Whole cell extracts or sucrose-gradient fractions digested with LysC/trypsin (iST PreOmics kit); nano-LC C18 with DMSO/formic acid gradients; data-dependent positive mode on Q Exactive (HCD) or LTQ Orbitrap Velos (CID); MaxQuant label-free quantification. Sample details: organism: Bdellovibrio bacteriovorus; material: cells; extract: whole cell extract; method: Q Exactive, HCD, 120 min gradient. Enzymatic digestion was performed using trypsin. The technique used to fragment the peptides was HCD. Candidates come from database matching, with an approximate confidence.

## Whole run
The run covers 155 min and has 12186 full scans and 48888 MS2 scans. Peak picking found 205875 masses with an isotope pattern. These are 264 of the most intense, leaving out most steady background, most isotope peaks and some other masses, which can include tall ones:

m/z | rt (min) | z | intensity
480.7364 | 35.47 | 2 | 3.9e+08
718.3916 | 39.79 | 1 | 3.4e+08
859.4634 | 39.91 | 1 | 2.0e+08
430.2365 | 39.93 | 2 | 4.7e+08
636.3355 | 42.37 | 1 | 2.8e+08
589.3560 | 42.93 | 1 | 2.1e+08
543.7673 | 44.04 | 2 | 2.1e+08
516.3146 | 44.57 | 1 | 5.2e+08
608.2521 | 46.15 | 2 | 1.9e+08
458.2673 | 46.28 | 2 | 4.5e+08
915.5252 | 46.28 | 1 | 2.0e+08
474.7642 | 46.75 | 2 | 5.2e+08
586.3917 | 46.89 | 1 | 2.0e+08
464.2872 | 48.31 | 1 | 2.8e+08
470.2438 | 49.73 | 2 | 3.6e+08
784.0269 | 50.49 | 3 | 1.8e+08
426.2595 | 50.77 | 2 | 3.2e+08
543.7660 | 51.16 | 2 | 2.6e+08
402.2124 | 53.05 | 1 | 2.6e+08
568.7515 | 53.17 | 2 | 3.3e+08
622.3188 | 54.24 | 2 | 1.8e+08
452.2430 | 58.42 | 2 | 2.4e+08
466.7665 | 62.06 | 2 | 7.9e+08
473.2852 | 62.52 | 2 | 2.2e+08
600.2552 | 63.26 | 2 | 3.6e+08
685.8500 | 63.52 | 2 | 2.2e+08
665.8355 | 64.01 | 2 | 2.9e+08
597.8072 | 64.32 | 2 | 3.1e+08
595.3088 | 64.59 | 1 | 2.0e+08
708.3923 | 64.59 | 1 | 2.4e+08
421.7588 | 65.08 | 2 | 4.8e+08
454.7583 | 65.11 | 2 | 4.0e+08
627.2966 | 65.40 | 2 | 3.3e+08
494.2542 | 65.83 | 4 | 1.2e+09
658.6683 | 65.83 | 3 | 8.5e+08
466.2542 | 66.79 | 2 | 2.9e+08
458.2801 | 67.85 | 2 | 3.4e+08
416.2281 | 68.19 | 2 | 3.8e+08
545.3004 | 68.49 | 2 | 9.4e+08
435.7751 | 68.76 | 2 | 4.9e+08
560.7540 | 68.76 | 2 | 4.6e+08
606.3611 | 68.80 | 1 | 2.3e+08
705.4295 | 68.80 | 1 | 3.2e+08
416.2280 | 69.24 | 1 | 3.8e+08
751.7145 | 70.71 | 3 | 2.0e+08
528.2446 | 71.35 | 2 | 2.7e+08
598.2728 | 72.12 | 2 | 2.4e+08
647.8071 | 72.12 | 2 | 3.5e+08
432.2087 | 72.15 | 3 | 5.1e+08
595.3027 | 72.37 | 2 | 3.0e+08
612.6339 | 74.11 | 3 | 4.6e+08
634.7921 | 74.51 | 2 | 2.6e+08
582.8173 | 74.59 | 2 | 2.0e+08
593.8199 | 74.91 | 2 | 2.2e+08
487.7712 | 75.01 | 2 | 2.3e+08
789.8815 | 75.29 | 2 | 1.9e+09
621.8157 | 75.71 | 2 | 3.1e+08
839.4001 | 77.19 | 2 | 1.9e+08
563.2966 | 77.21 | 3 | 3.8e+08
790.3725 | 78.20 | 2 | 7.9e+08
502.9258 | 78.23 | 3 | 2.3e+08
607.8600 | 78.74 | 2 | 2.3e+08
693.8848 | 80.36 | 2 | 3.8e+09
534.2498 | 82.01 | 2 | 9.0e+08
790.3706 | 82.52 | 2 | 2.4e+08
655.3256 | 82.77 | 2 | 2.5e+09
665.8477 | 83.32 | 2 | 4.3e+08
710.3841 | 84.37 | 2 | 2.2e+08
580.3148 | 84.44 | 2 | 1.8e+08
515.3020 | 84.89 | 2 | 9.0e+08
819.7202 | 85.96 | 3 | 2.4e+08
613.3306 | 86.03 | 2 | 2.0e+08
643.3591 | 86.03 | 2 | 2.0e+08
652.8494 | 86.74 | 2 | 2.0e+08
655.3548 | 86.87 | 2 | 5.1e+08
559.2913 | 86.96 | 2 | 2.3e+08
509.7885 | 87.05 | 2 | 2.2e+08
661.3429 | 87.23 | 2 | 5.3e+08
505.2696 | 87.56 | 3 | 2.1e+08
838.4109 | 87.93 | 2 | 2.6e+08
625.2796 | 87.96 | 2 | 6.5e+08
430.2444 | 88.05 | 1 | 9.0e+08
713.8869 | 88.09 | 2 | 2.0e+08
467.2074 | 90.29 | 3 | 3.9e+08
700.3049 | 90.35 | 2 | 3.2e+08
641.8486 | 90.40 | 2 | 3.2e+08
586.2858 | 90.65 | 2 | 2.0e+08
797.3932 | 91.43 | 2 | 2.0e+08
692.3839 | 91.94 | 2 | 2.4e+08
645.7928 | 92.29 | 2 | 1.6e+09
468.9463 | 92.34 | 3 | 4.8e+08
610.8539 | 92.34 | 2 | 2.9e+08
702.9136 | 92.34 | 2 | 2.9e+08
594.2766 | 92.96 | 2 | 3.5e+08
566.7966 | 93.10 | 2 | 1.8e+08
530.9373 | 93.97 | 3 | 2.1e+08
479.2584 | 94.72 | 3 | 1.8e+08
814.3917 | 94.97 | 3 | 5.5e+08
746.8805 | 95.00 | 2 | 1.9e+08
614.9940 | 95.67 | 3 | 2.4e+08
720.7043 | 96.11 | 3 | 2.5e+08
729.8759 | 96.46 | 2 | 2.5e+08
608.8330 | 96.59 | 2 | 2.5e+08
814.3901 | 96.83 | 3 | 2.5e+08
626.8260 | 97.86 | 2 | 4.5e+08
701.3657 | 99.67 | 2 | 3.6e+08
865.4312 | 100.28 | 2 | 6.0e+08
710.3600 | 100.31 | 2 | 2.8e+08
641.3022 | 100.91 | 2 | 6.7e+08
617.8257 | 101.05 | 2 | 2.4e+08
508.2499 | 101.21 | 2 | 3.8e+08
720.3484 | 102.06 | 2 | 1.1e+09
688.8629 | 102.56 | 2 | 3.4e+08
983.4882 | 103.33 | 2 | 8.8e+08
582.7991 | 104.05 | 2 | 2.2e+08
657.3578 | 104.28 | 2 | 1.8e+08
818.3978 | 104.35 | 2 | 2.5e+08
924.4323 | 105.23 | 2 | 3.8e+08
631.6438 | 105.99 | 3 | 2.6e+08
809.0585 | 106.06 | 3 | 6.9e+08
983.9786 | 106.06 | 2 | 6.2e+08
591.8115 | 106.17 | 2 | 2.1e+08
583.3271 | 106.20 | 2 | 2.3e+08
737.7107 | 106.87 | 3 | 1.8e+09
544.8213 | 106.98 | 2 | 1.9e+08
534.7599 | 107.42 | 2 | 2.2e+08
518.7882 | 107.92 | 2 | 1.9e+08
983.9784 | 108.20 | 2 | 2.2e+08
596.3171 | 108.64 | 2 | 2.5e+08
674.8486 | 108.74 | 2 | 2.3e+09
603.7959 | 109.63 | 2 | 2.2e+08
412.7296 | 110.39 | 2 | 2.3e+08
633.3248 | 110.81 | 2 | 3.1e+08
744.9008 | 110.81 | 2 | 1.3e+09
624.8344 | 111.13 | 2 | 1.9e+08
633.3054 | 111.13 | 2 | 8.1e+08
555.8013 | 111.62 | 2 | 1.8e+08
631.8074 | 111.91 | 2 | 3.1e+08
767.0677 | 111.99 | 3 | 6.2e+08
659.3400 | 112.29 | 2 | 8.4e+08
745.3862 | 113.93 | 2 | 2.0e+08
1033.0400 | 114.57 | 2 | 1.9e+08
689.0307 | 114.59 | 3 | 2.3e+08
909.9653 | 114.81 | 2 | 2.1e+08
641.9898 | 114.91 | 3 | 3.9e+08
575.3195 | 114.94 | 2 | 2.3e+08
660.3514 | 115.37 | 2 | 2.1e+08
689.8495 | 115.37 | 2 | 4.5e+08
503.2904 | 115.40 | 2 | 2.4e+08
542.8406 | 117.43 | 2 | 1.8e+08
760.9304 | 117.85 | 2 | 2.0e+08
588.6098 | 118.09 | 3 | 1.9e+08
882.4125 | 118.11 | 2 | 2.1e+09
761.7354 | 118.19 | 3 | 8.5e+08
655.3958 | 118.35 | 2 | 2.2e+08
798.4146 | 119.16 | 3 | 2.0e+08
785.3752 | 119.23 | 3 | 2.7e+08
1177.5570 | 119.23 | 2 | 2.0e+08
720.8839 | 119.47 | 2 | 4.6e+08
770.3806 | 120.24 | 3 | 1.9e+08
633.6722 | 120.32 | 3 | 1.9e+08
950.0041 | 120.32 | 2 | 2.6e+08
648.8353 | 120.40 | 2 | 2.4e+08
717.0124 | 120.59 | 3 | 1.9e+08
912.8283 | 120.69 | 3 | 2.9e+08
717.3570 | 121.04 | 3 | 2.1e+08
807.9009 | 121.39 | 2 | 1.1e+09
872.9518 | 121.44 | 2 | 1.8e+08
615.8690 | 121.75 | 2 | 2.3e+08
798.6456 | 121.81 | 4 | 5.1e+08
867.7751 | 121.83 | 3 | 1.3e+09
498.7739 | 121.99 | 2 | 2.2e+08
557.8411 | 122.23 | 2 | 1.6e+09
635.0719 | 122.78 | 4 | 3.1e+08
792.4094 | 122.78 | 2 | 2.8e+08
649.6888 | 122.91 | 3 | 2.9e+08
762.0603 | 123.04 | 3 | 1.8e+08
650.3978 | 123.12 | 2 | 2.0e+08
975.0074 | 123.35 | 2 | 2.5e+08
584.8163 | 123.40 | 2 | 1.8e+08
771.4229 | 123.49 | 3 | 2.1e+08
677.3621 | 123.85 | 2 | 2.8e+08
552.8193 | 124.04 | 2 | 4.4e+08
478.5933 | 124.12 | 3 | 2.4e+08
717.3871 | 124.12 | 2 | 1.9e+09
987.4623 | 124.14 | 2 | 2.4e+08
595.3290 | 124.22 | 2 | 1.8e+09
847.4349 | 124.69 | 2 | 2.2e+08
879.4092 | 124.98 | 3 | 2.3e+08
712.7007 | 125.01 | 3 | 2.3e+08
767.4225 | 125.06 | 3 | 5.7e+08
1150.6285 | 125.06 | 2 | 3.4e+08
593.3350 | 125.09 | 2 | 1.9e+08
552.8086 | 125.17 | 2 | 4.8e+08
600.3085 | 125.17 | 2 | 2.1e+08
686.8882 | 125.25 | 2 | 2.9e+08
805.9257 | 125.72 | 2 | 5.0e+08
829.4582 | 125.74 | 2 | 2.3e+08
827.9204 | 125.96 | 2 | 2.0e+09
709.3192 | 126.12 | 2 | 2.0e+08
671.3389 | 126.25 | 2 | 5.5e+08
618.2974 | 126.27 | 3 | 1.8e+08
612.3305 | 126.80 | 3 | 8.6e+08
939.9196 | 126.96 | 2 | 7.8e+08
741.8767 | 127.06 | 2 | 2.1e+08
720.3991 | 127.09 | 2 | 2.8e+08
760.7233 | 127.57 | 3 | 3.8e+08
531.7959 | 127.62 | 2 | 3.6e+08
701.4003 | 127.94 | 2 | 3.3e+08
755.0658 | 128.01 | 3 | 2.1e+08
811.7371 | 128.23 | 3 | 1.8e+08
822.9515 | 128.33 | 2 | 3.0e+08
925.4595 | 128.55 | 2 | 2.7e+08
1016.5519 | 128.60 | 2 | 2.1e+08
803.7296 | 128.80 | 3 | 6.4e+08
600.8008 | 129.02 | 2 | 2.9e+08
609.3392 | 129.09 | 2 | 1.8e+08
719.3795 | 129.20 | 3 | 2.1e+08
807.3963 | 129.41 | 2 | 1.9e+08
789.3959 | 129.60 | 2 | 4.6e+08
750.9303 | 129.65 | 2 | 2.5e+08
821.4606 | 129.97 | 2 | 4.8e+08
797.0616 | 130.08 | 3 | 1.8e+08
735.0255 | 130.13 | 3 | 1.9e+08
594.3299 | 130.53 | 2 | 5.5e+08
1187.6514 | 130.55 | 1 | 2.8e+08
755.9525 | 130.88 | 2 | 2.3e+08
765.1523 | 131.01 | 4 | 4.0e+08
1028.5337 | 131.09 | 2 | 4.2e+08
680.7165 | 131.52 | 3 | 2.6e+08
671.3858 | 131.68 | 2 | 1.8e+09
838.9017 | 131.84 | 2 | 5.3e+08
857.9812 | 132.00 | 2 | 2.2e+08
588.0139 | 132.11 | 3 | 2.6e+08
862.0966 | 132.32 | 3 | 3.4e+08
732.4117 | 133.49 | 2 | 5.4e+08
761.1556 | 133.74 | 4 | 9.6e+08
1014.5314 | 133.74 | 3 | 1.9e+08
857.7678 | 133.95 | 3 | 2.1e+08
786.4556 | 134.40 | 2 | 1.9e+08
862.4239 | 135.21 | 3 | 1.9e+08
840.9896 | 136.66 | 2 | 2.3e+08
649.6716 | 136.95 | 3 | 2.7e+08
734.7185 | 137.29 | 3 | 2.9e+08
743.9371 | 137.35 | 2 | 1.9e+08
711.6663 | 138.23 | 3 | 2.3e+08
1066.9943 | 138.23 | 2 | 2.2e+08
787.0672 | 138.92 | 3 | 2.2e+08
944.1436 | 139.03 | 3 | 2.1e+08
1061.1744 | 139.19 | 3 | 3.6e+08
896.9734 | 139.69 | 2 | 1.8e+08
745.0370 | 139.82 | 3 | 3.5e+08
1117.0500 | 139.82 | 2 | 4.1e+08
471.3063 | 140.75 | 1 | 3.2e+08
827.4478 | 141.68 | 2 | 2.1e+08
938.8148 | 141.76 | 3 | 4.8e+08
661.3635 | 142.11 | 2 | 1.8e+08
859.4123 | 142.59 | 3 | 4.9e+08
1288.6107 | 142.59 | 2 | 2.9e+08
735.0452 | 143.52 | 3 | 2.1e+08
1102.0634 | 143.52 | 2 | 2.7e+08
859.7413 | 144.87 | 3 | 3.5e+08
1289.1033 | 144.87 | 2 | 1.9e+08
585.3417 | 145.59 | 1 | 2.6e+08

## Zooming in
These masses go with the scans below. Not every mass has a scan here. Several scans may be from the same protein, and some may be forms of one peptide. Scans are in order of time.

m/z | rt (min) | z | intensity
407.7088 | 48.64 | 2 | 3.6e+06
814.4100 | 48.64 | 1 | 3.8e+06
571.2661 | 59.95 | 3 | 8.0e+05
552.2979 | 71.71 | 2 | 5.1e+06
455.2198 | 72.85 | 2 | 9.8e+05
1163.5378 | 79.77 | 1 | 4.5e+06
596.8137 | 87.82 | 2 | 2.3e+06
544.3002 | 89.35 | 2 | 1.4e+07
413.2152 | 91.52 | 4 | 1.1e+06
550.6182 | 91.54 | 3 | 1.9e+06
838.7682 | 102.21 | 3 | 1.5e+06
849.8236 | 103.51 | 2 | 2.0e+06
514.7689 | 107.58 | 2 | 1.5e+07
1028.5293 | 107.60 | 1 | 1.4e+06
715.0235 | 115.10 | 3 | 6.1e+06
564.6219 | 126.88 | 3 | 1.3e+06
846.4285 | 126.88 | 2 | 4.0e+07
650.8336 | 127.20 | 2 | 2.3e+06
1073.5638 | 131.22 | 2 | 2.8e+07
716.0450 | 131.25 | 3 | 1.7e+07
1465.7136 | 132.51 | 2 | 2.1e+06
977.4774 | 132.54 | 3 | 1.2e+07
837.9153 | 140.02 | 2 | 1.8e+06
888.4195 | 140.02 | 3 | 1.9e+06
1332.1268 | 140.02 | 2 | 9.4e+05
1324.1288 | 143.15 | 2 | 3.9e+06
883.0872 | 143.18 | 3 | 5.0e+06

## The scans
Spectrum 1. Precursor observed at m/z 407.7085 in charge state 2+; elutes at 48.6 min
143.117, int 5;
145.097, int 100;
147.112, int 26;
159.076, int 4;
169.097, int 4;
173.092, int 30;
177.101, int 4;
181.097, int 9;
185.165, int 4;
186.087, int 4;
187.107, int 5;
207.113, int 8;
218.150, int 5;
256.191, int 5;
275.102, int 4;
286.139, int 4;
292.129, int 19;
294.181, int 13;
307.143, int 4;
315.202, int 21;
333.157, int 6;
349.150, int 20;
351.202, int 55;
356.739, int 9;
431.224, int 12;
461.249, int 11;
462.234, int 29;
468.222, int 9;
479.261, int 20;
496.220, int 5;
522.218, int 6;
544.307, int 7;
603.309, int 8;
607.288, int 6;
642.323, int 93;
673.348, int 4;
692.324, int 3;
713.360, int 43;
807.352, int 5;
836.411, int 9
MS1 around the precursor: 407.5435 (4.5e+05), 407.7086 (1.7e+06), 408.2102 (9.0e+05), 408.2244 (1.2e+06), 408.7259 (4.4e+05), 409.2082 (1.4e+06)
Top hit: TAYQGFK
Probability correct: 0.99
Source protein: Putative arginase (Bd0356, Q6MQV0)
Fragment ions: 147.11: y1, 294.18: y2, 351.20: y3, 479.26: y4, 642.32: y5, 713.36: y6, 173.09: b2, 461.25: y4-H2O, 462.23: y4-NH3, 145.10: a2, 186.09: int. QG, 292.13: int. YQ, 333.16: int. QGF, 349.15: int. YQG, 496.22: int. YQGF

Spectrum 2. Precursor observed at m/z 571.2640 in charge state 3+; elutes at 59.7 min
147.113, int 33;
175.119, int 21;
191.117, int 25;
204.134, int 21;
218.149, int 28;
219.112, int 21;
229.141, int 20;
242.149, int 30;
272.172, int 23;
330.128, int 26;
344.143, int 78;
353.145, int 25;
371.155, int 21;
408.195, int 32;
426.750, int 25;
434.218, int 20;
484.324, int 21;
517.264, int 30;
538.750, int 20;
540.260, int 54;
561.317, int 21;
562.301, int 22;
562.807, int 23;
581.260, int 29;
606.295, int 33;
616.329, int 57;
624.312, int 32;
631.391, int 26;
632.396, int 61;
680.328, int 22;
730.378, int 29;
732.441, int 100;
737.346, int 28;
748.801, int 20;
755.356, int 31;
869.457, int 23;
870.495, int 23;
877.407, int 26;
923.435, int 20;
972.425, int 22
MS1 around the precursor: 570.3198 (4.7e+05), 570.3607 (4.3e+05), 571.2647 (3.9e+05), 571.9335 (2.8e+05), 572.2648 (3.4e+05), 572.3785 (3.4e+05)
Top hit: QSHASIMYNVM[+15.9949]TDAK
Probability correct: 0.99
Source protein: Putative arginase (Bd0356, Q6MQV0)
Fragment ions: 147.11: y1, 218.15: y2, 434.22: y4, 581.26: y5, 680.33: y6, 624.31: b6, 755.36: b7, 517.26: y5-CH4SO, 616.33: y6-CH4SO, 730.38: y7-CH4SO, 606.30: b6-H2O, 737.35: b7-H2O, 408.20: int. IMY

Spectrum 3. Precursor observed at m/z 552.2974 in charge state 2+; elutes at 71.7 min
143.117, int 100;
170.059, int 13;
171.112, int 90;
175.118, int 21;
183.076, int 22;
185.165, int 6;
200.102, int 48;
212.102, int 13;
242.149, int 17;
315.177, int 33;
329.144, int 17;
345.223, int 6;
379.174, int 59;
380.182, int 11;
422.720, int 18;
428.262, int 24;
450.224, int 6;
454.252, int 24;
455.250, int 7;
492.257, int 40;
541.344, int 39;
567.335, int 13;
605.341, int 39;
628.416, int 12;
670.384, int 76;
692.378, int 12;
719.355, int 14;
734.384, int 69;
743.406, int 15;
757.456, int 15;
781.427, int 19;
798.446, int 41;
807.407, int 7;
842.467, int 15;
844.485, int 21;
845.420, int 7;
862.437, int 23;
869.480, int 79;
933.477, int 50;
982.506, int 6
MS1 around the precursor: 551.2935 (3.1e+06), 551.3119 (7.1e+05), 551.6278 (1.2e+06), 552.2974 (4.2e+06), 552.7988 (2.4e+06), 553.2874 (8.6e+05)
Top hit: AVAQELIGM[+15.9949]R
Probability correct: 0.99
Source protein: Putative arginase (Bd0356, Q6MQV0)
Fragment ions: 175.12: y1, 379.17: y3, 492.26: y4, 605.34: y5, 734.38: y6, 862.44: y7, 933.48: y8, 171.11: b2, 242.15: b3, 315.18: y3-CH4SO, 428.26: y4-CH4SO, 541.34: y5-CH4SO, 670.38: y6-CH4SO, 798.45: y7-CH4SO, 845.42: y7-NH3, 422.72: y7-H2O++, 869.48: y8-CH4SO, 143.12: a2, 200.10: int. AQ, 329.14: int. AQE

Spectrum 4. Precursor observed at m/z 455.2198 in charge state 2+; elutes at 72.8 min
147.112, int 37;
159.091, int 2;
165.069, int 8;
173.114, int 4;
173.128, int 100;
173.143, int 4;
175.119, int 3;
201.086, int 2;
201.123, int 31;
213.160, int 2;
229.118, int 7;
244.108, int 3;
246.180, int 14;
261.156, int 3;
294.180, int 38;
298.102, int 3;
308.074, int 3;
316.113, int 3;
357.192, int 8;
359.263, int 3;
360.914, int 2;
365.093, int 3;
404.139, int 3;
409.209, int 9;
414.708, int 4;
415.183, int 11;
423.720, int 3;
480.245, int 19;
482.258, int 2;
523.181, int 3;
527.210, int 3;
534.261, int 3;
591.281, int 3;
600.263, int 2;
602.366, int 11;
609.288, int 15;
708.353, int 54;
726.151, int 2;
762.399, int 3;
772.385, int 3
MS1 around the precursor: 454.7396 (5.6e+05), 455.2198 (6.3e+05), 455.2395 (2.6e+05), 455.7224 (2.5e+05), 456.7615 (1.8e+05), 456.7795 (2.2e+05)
Top hit: M[+15.9949]C[+57.0215]GWLVK
Probability correct: 0.99
Source protein: Putative arginase (Bd0356, Q6MQV0)
Fragment ions: 147.11: y1, 246.18: y2, 359.26: y3, 602.37: y5, 762.40: y6, 308.07: b2, 365.09: b3, 159.09: imm W

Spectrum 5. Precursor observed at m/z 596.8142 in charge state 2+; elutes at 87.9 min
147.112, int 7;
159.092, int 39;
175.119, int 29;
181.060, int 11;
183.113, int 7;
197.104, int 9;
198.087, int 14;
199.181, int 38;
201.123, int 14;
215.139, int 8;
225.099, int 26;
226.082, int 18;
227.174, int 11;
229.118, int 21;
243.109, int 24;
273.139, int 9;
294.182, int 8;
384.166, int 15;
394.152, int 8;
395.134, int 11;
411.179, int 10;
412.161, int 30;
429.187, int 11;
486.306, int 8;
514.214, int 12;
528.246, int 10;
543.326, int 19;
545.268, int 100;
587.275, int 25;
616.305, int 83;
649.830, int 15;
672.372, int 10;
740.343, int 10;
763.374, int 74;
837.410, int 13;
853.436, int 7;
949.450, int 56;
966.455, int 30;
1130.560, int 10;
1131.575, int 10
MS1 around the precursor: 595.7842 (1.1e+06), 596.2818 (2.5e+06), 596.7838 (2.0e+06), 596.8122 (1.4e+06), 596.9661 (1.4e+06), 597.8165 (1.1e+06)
Top hit: LLENDTNVFK
Probability correct: 0.90
Source protein: Outer membrane beta-barrel domain-containing protein (Bd3598, Q6MHF1)
Fragment ions: 147.11: y1, 294.18: y2, 837.41: y7, 966.46: y8, 227.17: b2, 199.18: a2
Probably co-isolated: QNWFAPTGDR, 2+, precursor 596.28. Ions: 175.12: y1, 243.11: b2, 429.19: b3, 545.27: y5, 616.31: y6, 763.37: y7, 949.45: y8

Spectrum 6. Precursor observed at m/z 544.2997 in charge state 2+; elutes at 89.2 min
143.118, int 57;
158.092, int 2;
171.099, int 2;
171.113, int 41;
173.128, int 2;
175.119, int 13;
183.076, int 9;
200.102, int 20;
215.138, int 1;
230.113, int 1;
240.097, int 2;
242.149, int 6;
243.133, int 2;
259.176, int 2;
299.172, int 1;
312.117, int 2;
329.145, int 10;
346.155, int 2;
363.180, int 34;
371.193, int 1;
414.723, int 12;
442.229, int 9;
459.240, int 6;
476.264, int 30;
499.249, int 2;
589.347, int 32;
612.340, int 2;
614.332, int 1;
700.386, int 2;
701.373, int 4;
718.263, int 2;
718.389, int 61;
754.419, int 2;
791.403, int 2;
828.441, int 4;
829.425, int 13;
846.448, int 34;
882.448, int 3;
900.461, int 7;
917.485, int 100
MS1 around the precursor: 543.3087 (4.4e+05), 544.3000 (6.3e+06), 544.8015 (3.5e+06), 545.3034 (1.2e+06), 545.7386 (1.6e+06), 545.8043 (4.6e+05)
Compared with scan 3, this peptide measures about 16.00 Da lighter. Recurring here: scan 3's b2, b3 and y1. Shifted by that mass: scan 3's y3 to 363.18, y4 to 476.26, y5 to 589.35, y6 to 718.39, y7 to 846.45.
Top hit: AVAQELIGMR
Probability correct: 0.99
Source protein: Putative arginase (Bd0356, Q6MQV0)
Fragment ions: 175.12: y1, 363.18: y3, 476.26: y4, 589.35: y5, 718.39: y6, 846.45: y7, 917.49: y8, 171.11: b2, 242.15: b3, 499.25: b5, 158.09: y1-NH3, 346.16: y3-NH3, 700.39: y6-H2O, 828.44: y7-H2O, 829.43: y7-NH3, 414.72: y7-H2O++, 900.46: y8-NH3, 143.12: a2, 200.10: int. AQ, 215.14: int. EL-CO, 243.13: int. EL, 299.17: int. VAQ, 329.15: int. AQE, 371.19: int. QEL, 442.23: int. AQEL

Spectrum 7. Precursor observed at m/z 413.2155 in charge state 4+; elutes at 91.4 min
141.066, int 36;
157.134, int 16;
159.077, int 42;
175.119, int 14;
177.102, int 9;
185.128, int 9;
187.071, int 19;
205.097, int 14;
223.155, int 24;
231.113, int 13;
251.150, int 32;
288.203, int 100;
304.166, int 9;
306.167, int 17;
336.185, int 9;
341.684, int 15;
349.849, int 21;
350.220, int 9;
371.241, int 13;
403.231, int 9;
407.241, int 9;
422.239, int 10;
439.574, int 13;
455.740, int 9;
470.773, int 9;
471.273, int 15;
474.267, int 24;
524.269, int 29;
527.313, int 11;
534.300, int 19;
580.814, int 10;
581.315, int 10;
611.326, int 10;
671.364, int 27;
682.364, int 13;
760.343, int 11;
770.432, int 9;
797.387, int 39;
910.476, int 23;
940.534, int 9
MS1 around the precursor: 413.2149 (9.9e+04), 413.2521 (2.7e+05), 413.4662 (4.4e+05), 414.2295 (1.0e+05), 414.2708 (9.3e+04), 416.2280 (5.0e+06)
Top hit: GEFGVLHIDAHADLR
Probability correct: 0.99
Source protein: Putative arginase (Bd0356, Q6MQV0)
Fragment ions: 175.12: y1, 288.20: y2, 403.23: y3, 474.27: y4, 611.33: y5, 306.17: y5++, 682.36: y6, 341.68: y6++, 797.39: y7, 910.48: y8, 455.74: y8++, 304.17: y8+++, 524.27: y9++, 349.85: y9+++, 580.81: y10++, 439.57: y12+++, 187.07: b2, 159.08: a2, 177.10: int. FG-CO, 205.10: int. FG, 223.16: int. LH-CO, 251.15: int. LH, 350.22: int. VLH, 407.24: int. GVLH, 581.32: y10++ iso1

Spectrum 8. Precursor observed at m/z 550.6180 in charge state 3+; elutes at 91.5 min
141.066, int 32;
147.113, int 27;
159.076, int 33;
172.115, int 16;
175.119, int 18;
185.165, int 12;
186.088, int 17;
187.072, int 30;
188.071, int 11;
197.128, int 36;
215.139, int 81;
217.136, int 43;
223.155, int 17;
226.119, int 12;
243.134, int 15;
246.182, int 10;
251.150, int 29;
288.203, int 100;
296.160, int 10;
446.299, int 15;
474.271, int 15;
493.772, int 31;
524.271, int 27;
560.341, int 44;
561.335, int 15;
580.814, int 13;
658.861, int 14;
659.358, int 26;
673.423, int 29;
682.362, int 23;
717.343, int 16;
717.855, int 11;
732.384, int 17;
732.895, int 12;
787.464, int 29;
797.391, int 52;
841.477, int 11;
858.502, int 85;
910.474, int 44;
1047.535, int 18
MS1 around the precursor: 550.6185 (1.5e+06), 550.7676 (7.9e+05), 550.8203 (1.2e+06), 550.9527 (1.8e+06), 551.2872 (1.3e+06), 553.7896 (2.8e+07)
Same neutral mass as scan 7, at another charge and at about the same time. The peaks in common include that scan's y1, y2, y4, y6, y7, y8, y9++ and y10++.
Top hit: GEFGVLHIDAHADLR
Probability correct: 0.99
Source protein: Putative arginase (Bd0356, Q6MQV0)
Fragment ions: 175.12: y1, 288.20: y2, 474.27: y4, 682.36: y6, 797.39: y7, 910.47: y8, 1047.54: y9, 524.27: y9++, 580.81: y10++, 658.86: y12++, 732.38: y13++, 187.07: b2, 159.08: a2
Probably co-isolated: EIANINSLVK, 2+, precursor 550.82. Ions: 147.11: y1, 243.13: b2, 246.18: y2, 446.30: y4, 560.34: y5, 673.42: y6, 787.46: y7, 858.50: y8

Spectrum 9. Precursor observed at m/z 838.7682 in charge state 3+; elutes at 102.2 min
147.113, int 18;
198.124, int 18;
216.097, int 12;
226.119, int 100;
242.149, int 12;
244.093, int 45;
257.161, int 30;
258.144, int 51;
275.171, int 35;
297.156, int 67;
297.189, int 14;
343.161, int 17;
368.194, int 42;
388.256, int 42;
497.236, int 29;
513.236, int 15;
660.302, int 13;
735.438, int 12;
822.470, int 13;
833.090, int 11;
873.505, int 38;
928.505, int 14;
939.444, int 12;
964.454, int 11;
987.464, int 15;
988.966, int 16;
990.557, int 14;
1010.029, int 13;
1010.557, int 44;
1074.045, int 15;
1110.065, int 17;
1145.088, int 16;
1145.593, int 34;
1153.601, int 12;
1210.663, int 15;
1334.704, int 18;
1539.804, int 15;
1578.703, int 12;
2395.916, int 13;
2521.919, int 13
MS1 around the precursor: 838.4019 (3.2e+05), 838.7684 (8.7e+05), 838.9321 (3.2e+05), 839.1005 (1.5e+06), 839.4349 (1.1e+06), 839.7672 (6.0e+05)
Top hit: PQAAEYTTLNSQSIHSDLAVIQK
Probability correct: 0.99
Source protein: Outer membrane beta-barrel domain-containing protein (Bd3598, Q6MHF1)
Fragment ions: 147.11: y1, 275.17: y2, 388.26: y3, 873.51: y8, 1010.56: y9, 1539.80: y14, 1074.05: y19++, 1145.09: y21++, 226.12: b2, 297.16: b3, 368.19: b4, 497.24: b5, 660.30: b6, 257.16: y2-H2O, 258.14: y2-NH3, 198.12: a2, 833.09: p-NH3+++, 216.10: int. SQ, 242.15: int. IQ, 1145.59: y21++ iso1

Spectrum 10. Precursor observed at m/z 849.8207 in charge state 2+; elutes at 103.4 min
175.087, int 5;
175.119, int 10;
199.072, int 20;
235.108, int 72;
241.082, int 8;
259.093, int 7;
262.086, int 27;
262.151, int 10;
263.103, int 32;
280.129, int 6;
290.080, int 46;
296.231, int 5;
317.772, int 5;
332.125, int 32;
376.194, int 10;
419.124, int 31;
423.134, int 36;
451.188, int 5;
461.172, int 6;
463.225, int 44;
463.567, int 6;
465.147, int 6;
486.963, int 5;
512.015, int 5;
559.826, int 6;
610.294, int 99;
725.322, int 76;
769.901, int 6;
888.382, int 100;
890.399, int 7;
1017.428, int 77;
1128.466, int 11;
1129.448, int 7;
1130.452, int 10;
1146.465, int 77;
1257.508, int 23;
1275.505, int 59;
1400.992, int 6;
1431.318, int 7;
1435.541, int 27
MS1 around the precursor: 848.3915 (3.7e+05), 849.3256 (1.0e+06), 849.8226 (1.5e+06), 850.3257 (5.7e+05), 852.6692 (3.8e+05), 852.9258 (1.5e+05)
Top hit: DFC[+57.0215]EEEYDFSNSR picked at isotope +1
Probability correct: 0.99
Source protein: Putative arginase (Bd0356, Q6MQV0)
Fragment ions: 175.12: y1, 262.15: y2, 376.19: y3, 463.23: y4, 610.29: y5, 725.32: y6, 888.38: y7, 1017.43: y8, 1146.47: y9, 1275.51: y10, 1435.54: y11, 263.10: b2, 423.13: b3, 1128.47: y9-H2O, 1129.45: y9-NH3, 1257.51: y10-H2O, 235.11: a2, 241.08: int. EE-H2O, 259.09: int. EE, 262.09: int. C[+57.0215]E-CO, 290.08: int. C[+57.0215]E, 419.12: int. C[+57.0215]EE, 1130.45: y9-NH3 iso1

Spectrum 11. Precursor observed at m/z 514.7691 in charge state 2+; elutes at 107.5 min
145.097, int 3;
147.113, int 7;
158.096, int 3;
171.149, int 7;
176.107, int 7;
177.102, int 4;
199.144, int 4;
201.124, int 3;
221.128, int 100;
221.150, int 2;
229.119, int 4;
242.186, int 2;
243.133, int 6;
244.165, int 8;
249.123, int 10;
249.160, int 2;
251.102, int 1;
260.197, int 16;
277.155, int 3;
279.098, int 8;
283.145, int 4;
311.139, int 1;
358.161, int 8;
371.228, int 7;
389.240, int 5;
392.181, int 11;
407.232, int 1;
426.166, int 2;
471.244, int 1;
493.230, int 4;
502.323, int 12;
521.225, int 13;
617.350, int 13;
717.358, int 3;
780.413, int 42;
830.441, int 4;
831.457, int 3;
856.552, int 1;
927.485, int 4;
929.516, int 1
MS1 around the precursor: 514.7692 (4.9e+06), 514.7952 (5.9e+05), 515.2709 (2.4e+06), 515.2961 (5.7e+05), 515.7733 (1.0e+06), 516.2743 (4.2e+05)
Top hit: TFYDLELK
Probability correct: 0.99
Source protein: Putative arginase (Bd0356, Q6MQV0)
Fragment ions: 147.11: y1, 260.20: y2, 389.24: y3, 502.32: y4, 617.35: y5, 780.41: y6, 927.49: y7, 249.12: b2, 242.19: y2-H2O, 371.23: y3-H2O, 221.13: a2, 201.12: int. DL-CO, 229.12: int. DL, 243.13: int. LE, 251.10: int. YD-CO, 279.10: int. YD, 283.15: int. FY-CO, 311.14: int. FY, 358.16: int. DLE, 392.18: int. YDL, 426.17: int. FYD, 471.24: int. DLEL, 521.23: int. YDLE

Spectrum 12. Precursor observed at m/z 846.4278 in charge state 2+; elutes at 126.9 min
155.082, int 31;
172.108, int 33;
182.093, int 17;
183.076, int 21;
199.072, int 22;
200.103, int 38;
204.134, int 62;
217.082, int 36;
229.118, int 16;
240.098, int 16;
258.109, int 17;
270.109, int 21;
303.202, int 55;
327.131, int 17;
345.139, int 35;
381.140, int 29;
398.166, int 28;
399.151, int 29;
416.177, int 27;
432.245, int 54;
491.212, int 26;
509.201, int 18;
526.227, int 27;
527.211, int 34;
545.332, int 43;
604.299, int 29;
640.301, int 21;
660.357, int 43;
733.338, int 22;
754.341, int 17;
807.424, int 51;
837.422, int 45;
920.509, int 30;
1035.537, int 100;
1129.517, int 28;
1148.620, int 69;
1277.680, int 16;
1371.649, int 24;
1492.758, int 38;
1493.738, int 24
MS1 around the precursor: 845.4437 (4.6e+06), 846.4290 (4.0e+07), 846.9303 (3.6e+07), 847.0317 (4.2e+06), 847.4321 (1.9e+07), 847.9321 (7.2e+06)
Top hit: QASEQIDLFDIEVGK
Probability correct: 0.99
Source protein: Putative arginase (Bd0356, Q6MQV0)
Fragment ions: 204.13: y2, 303.20: y3, 432.25: y4, 545.33: y5, 660.36: y6, 807.42: y7, 920.51: y8, 1035.54: y9, 1148.62: y10, 1492.76: y13, 200.10: b2, 416.18: b4, 182.09: b2-H2O, 183.08: b2-NH3, 270.11: b3-NH3, 398.17: b4-H2O, 399.15: b4-NH3, 526.23: b5-H2O, 527.21: b5-NH3, 754.34: b7-H2O, 1129.52: b10-H2O, 1371.65: b12-H2O, 172.11: a2, 837.42: p-H2O++, 199.07: int. SE-H2O, 217.08: int. SE, 229.12: int. ID, 240.10: int. EQ-H2O, 258.11: int. EQ, 327.13: int. SEQ-H2O, 345.14: int. SEQ, 491.21: int. DLFD

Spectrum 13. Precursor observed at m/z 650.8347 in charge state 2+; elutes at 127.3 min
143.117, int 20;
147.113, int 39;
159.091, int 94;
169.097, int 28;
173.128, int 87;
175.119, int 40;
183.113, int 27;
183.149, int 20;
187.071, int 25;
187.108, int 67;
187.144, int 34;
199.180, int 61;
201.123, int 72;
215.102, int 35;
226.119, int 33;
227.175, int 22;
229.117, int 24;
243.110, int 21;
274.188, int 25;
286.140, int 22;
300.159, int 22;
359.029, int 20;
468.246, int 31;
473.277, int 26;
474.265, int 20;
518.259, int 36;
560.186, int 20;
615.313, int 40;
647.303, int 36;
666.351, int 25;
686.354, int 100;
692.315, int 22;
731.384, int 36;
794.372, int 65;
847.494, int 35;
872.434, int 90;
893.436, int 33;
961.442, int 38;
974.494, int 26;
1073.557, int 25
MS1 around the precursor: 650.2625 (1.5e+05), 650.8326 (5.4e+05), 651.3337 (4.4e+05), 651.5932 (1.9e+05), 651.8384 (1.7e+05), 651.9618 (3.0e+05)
Top hit: VDLTWAFYSAK
Probability correct: 0.99
Source protein: Outer membrane beta-barrel domain-containing protein (Bd3598, Q6MHF1)
Fragment ions: 147.11: y1, 468.25: y4, 872.43: y7, 215.10: b2, 615.31: b5, 686.35: b6, 201.12: y2-NH3, 187.11: a2, 159.09: imm W

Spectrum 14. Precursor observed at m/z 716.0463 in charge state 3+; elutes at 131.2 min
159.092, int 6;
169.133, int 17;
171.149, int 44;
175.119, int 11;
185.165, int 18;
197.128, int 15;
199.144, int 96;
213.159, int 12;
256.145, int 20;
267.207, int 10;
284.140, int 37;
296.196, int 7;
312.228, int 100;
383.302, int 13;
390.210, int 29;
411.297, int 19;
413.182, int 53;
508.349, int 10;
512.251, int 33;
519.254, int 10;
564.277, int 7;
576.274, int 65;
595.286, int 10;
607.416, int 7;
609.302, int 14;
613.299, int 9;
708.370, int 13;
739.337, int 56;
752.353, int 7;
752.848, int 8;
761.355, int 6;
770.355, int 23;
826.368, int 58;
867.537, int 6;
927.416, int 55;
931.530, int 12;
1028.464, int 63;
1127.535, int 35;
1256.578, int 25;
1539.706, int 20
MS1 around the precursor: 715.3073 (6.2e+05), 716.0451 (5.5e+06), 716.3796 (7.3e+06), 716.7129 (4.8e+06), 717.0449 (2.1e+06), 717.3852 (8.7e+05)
Top hit: VVLVPVPWEVTTSYGEGASR
Probability correct: 0.99
Source protein: Putative arginase (Bd0356, Q6MQV0)
Fragment ions: 175.12: y1, 390.21: y4, 519.25: y5, 576.27: y6, 739.34: y7, 826.37: y8, 927.42: y9, 1028.46: y10, 1127.54: y11, 1256.58: y12, 1539.71: y14, 770.36: y14++, 199.14: b2, 312.23: b3, 411.30: b4, 508.35: b5, 607.42: b6, 761.36: y14-H2O++, 171.15: a2, 383.30: a4, 169.13: int. VP-CO, 185.17: int. VL-CO, 197.13: int. VP, 213.16: int. VL, 256.15: int. PW-CO, 284.14: int. PW, 296.20: int. VPV, 413.18: int. PWE, 512.25: int. VPWE, 609.30: int. PVPWE, 613.30: int. PWEVT, 708.37: int. PVPWEV, 159.09: imm W

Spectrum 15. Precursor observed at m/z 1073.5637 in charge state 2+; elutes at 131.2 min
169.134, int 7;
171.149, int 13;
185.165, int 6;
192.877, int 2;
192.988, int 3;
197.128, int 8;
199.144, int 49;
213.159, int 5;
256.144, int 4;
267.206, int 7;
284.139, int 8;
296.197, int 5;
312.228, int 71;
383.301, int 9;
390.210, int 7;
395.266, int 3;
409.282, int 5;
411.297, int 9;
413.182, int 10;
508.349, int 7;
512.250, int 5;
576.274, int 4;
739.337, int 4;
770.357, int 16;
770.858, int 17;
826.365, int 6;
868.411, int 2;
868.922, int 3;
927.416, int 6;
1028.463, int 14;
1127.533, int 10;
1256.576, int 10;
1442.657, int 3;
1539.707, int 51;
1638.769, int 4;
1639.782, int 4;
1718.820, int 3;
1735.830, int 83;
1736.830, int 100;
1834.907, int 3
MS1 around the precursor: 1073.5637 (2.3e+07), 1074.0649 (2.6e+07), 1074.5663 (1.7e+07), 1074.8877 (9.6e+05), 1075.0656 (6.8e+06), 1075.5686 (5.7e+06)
Same neutral mass as scan 14, in a different charge state and at about the same time. Recurring here: scan 14's y7, y8, y9, y10, y11, y12, y14 and y14++.
Top hit: VVLVPVPWEVTTSYGEGASR
Probability correct: 0.99
Source protein: Putative arginase (Bd0356, Q6MQV0)
Fragment ions: 390.21: y4, 576.27: y6, 739.34: y7, 826.37: y8, 927.42: y9, 1028.46: y10, 1127.53: y11, 1256.58: y12, 1442.66: y13, 1539.71: y14, 770.36: y14++, 1638.77: y15, 1735.83: y16, 868.41: y16++, 1834.91: y17, 199.14: b2, 312.23: b3, 411.30: b4, 508.35: b5, 171.15: a2, 383.30: a4, 169.13: int. VP-CO, 185.17: int. VL-CO, 197.13: int. VP, 213.16: int. VL, 256.14: int. PW-CO, 284.14: int. PW, 296.20: int. VPV, 409.28: int. VLVP, 413.18: int. PWE, 512.25: int. VPWE, 770.86: y14++ iso1, 1639.78: y15 iso1, 1736.83: y16 iso1

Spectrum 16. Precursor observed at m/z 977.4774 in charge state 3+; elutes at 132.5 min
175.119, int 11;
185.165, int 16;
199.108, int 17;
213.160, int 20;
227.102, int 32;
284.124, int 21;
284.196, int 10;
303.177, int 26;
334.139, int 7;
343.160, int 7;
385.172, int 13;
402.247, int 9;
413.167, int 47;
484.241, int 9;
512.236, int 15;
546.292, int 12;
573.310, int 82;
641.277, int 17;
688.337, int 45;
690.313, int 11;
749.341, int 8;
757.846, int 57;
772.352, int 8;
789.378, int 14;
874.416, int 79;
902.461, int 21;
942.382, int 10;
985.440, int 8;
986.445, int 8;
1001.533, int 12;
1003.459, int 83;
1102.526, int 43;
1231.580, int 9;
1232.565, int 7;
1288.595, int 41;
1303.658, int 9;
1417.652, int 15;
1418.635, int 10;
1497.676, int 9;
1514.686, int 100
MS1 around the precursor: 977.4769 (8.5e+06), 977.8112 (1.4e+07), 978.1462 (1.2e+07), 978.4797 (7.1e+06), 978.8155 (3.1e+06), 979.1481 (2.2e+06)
Top hit: IVAFDLNEVSTGGLPEGEVEWDGNVGAR
Probability correct: 0.99
Source protein: Putative arginase (Bd0356, Q6MQV0)
Fragment ions: 175.12: y1, 303.18: y3, 402.25: y4, 573.31: y6, 688.34: y7, 874.42: y8, 1003.46: y9, 1102.53: y10, 1231.58: y11, 1288.60: y12, 1514.69: y14, 757.85: y14++, 213.16: b2, 284.20: b3, 546.29: b5, 902.46: b8, 1001.53: b9, 1303.66: b13, 985.44: y9-H2O, 749.34: y14-NH3++, 185.17: a2, 199.11: int. PE-CO, 227.10: int. PE, 284.12: int. PEG, 334.14: int. AFD, 343.16: int. DLN, 413.17: int. PEGE, 512.24: int. PEGEV, 641.28: int. PEGEVE, 986.45: y9-H2O iso1

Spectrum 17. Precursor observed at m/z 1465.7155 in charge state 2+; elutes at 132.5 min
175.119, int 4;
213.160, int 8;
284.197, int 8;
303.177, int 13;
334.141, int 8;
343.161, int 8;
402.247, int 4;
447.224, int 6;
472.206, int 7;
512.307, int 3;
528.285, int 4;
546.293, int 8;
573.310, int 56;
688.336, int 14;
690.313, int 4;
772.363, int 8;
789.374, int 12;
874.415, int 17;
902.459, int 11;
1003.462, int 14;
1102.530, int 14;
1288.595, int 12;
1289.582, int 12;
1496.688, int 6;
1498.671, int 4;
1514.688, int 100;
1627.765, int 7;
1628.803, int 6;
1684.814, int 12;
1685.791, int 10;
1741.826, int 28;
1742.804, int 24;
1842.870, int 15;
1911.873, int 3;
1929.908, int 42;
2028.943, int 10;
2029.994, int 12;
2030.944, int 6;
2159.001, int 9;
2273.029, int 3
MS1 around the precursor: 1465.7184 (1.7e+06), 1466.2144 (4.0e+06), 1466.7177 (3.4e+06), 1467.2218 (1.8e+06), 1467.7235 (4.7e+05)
The same neutral mass as scan 16, at another charge and at about the same time. Shared peaks include that scan's y4, y6, y7, y8, y9, y10, y12 and y14.
Top hit: IVAFDLNEVSTGGLPEGEVEWDGNVGAR
Probability correct: 0.99
Source protein: Putative arginase (Bd0356, Q6MQV0)
Fragment ions: 175.12: y1, 303.18: y3, 402.25: y4, 573.31: y6, 688.34: y7, 874.42: y8, 1003.46: y9, 1102.53: y10, 1288.60: y12, 1514.69: y14, 1627.77: y15, 1684.81: y16, 1741.83: y17, 1842.87: y18, 1929.91: y19, 2028.94: y20, 213.16: b2, 284.20: b3, 546.29: b5, 902.46: b8, 1496.69: y14-H2O, 1911.87: y19-H2O, 528.29: b5-H2O, 334.14: int. AFD, 343.16: int. DLN, 447.22: int. AFDL, 472.21: int. DLNE

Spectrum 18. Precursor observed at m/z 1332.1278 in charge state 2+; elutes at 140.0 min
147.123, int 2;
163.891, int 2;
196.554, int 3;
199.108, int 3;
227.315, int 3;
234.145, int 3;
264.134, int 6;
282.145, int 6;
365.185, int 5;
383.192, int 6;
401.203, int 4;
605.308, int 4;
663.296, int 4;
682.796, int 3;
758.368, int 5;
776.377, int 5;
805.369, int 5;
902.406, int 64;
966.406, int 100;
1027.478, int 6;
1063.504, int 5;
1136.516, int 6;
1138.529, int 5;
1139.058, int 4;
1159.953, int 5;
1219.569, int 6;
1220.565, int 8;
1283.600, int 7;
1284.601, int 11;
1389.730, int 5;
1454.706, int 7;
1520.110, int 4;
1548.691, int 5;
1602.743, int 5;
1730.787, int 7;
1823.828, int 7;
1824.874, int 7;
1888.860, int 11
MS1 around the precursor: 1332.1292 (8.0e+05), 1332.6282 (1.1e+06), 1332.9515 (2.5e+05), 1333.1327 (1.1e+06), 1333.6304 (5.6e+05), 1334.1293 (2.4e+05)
Top hit: FDPTTTISAEFGIFGIPM[+15.9949]TEEESK
Probability correct: 0.90
Source protein: Putative arginase (Bd0356, Q6MQV0)
Fragment ions: 234.15: y2, 966.41: y8, 1136.52: y10, 1283.60: y11, 663.30: b6, 776.38: b7, 1063.50: b10, 902.41: y8-CH4SO, 758.37: b7-H2O, 401.20: int. PTTT, 1284.60: y11 iso1

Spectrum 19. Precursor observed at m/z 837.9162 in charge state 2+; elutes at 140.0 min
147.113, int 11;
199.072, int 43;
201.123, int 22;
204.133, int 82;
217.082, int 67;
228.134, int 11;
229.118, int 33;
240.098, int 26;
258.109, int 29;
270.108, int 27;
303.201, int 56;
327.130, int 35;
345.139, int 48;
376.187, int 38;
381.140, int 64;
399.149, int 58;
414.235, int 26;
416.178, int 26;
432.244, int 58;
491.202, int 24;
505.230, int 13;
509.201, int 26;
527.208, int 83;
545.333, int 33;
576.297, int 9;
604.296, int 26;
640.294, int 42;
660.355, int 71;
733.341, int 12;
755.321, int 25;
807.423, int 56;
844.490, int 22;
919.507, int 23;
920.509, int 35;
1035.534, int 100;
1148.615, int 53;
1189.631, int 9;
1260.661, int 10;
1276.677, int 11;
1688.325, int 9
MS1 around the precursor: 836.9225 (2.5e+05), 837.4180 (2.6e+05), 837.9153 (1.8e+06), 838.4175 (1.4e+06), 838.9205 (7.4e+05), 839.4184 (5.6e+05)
Against scan 12, this peptide measures about 17.02 Da lighter. Shared peaks include that scan's y3, y4, y5, y6, y7, y8, y9 and y10. Moved by the same mass: scan 12's b4 to 399.15.
Top hit: [-17.0265]-QASEQIDLFDIEVGK
Probability correct: 0.99
Source protein: Putative arginase (Bd0356, Q6MQV0)
Fragment ions: 147.11: y1, 204.13: y2, 303.20: y3, 432.24: y4, 545.33: y5, 660.36: y6, 807.42: y7, 920.51: y8, 1035.53: y9, 1148.62: y10, 1276.68: y11, 270.11: b3, 399.15: b4, 527.21: b5, 640.29: b6, 755.32: b7, 414.24: y4-H2O, 381.14: b4-H2O, 509.20: b5-H2O, 199.07: int. SE-H2O, 201.12: int. ID-CO, 217.08: int. SE, 229.12: int. ID, 240.10: int. EQ-H2O, 258.11: int. EQ, 327.13: int. SEQ-H2O, 345.14: int. SEQ, 376.19: int. DLF, 416.18: int. ASEQ, 505.23: int. FDIE

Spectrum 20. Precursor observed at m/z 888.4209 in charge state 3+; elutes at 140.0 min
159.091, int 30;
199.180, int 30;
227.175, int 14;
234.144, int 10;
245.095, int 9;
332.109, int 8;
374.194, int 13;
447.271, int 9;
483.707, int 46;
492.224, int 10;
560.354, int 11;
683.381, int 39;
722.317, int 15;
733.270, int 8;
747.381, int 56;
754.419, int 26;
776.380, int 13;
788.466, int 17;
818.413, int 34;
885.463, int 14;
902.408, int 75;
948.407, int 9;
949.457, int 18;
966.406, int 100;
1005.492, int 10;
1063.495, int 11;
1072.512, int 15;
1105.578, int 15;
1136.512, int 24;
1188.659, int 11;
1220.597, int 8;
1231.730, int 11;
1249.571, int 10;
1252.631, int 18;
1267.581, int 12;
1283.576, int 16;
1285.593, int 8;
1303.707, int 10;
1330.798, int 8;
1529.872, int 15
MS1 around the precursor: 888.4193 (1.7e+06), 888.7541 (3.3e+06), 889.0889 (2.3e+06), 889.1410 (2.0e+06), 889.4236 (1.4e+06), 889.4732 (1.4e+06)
The same neutral mass as scan 18, in a different charge state and at about the same time. Shared peaks include that scan's b7, b10, y2, y8, y10 and y11.
Top hit: FDPTTTISAEFGIFGIPM[+15.9949]TEEESK
Probability correct: 0.90
Source protein: Putative arginase (Bd0356, Q6MQV0)
Fragment ions: 234.14: y2, 492.22: y4, 722.32: y6, 966.41: y8, 483.71: y8++, 1136.51: y10, 1283.58: y11, 776.38: b7, 1063.50: b10, 1267.58: b12, 902.41: y8-CH4SO, 1072.51: y10-CH4SO, 245.10: b2-H2O, 1249.57: b12-H2O, 733.27: int. PM[+15.9949]TEEE
Probably co-isolated: LIESWIPHIVILDWMAPSM[+15.9949]AGLR, 3+, precursor 888.80. Ions: 227.18: b2, 747.38: y7, 818.41: y8, 949.46: y9, 1529.87: b13

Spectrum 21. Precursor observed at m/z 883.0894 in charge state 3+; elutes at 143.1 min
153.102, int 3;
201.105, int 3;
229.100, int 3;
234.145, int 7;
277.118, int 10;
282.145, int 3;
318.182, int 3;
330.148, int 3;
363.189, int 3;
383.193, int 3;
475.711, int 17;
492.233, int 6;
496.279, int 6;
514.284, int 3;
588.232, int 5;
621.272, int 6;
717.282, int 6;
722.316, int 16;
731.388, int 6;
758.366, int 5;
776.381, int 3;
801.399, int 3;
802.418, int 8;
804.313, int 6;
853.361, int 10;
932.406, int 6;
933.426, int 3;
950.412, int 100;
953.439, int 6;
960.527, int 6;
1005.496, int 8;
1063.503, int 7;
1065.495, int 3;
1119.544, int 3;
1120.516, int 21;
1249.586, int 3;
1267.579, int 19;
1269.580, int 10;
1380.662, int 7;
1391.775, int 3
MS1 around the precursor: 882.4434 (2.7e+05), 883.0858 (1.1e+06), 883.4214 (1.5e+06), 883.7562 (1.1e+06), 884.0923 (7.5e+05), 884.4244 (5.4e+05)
Compared with scan 20, the neutral mass is about 15.99 Da lighter. Recurring here: that scan's b7, b10, b12, y2, y4 and y6. Moved by the same mass, divided by the ion's charge: that scan's y8 to 950.41, y8++ to 475.71, y10 to 1120.52.
Top hit: FDPTTTISAEFGIFGIPMTEEESK
Probability correct: 0.99
Source protein: Putative arginase (Bd0356, Q6MQV0)
Fragment ions: 234.15: y2, 363.19: y3, 492.23: y4, 621.27: y5, 722.32: y6, 853.36: y7, 950.41: y8, 475.71: y8++, 1120.52: y10, 776.38: b7, 1063.50: b10, 1267.58: b12, 1380.66: b13, 932.41: y8-H2O, 758.37: b7-H2O, 1249.59: b12-H2O, 201.11: int. PM-CO, 229.10: int. PM, 277.12: int. EF, 318.18: int. FGI, 330.15: int. PMT, 514.28: int. PTTTI, 588.23: int. PMTEE

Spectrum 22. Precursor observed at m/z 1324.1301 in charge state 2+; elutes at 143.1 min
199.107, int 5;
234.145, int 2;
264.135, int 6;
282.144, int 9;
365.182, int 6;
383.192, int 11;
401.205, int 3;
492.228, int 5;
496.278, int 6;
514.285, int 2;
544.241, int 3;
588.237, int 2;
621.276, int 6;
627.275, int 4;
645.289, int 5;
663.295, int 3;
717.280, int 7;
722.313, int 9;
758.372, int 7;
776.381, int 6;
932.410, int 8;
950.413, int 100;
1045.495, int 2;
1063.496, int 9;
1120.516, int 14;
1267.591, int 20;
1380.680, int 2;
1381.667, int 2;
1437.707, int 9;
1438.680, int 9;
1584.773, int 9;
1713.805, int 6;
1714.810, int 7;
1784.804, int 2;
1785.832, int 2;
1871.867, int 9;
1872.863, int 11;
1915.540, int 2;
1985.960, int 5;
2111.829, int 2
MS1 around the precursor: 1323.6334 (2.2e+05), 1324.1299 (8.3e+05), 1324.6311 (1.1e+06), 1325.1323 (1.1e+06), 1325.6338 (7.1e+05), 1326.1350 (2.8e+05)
The same neutral mass as scan 21, at another charge and at about the same time. The peaks in common include scan 21's b12, b13, y2, y4, y5, y6, y8 and y10.
Top hit: FDPTTTISAEFGIFGIPMTEEESK
Probability correct: 0.99
Source protein: Putative arginase (Bd0356, Q6MQV0)
Fragment ions: 234.15: y2, 492.23: y4, 621.28: y5, 722.31: y6, 950.41: y8, 1120.52: y10, 1437.71: y13, 1713.81: y15, 1871.87: y17, 663.30: b6, 776.38: b7, 1063.50: b10, 1267.59: b12, 1380.68: b13, 1584.77: b15, 932.41: y8-H2O, 544.24: b5-H2O, 645.29: b6-H2O, 758.37: b7-H2O, 1045.50: b10-H2O, 199.11: int. PT, 401.21: int. PTTT, 514.29: int. PTTTI, 588.24: int. PMTEE, 717.28: int. PMTEEE, 1714.81: y15 iso1, 1872.86: y17 iso1

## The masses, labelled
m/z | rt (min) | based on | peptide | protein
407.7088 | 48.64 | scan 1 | TAYQGFK | Putative arginase (Q6MQV0)
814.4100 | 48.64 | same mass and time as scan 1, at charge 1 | TAYQGFK | Putative arginase (Q6MQV0)
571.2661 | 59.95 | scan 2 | QSHASIMYNVM[+15.9949]TDAK | Putative arginase (Q6MQV0)
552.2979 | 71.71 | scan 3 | AVAQELIGM[+15.9949]R | Putative arginase (Q6MQV0)
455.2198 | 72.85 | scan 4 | M[+15.9949]C[+57.0215]GWLVK | Putative arginase (Q6MQV0)
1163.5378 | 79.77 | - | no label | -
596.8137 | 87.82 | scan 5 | LLENDTNVFK | Outer membrane beta-barrel domain-containing protein (Q6MHF1)
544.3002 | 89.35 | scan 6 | AVAQELIGMR | Putative arginase (Q6MQV0)
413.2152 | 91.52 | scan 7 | GEFGVLHIDAHADLR | Putative arginase (Q6MQV0)
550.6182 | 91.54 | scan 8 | GEFGVLHIDAHADLR | Putative arginase (Q6MQV0)
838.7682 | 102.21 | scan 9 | PQAAEYTTLNSQSIHSDLAVIQK | Outer membrane beta-barrel domain-containing protein (Q6MHF1)
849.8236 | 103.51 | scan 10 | DFC[+57.0215]EEEYDFSNSR picked at isotope +1 | Putative arginase (Q6MQV0)
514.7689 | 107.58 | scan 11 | TFYDLELK | Putative arginase (Q6MQV0)
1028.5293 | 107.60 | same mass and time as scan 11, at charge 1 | TFYDLELK | Putative arginase (Q6MQV0)
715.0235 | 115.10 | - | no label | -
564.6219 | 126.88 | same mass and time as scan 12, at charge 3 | QASEQIDLFDIEVGK | Putative arginase (Q6MQV0)
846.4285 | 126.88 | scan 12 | QASEQIDLFDIEVGK | Putative arginase (Q6MQV0)
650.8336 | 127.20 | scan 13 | VDLTWAFYSAK | Outer membrane beta-barrel domain-containing protein (Q6MHF1)
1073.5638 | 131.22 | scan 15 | VVLVPVPWEVTTSYGEGASR | Putative arginase (Q6MQV0)
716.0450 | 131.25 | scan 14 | VVLVPVPWEVTTSYGEGASR | Putative arginase (Q6MQV0)
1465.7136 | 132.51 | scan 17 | IVAFDLNEVSTGGLPEGEVEWDGNVGAR | Putative arginase (Q6MQV0)
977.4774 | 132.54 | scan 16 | IVAFDLNEVSTGGLPEGEVEWDGNVGAR | Putative arginase (Q6MQV0)
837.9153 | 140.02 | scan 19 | [-17.0265]-QASEQIDLFDIEVGK | Putative arginase (Q6MQV0)
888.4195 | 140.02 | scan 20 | FDPTTTISAEFGIFGIPM[+15.9949]TEEESK | Putative arginase (Q6MQV0)
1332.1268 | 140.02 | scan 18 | FDPTTTISAEFGIFGIPM[+15.9949]TEEESK | Putative arginase (Q6MQV0)
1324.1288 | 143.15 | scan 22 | FDPTTTISAEFGIFGIPMTEEESK | Putative arginase (Q6MQV0)
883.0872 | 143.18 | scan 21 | FDPTTTISAEFGIFGIPMTEEESK | Putative arginase (Q6MQV0)

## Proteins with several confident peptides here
- Scans 1, 2, 3, 4, 6, 7, 8, 10, 11, 12, 14, 15, 16, 17, 18, 19, 20, 21 and 22: 11 peptides of Putative arginase (Bd0356, Q6MQV0). These scans cover residues 8-51, 58-72, 96-105, 170-206, 218-230, 235-242, 310-337 and 342-348 of its 351 residues.
- Scans 5, 9 and 13: 3 peptides of Outer membrane beta-barrel domain-containing protein (Bd3598, Q6MHF1). These scans cover residues 54-63, 76-98 and 240-250 of its 278 residues.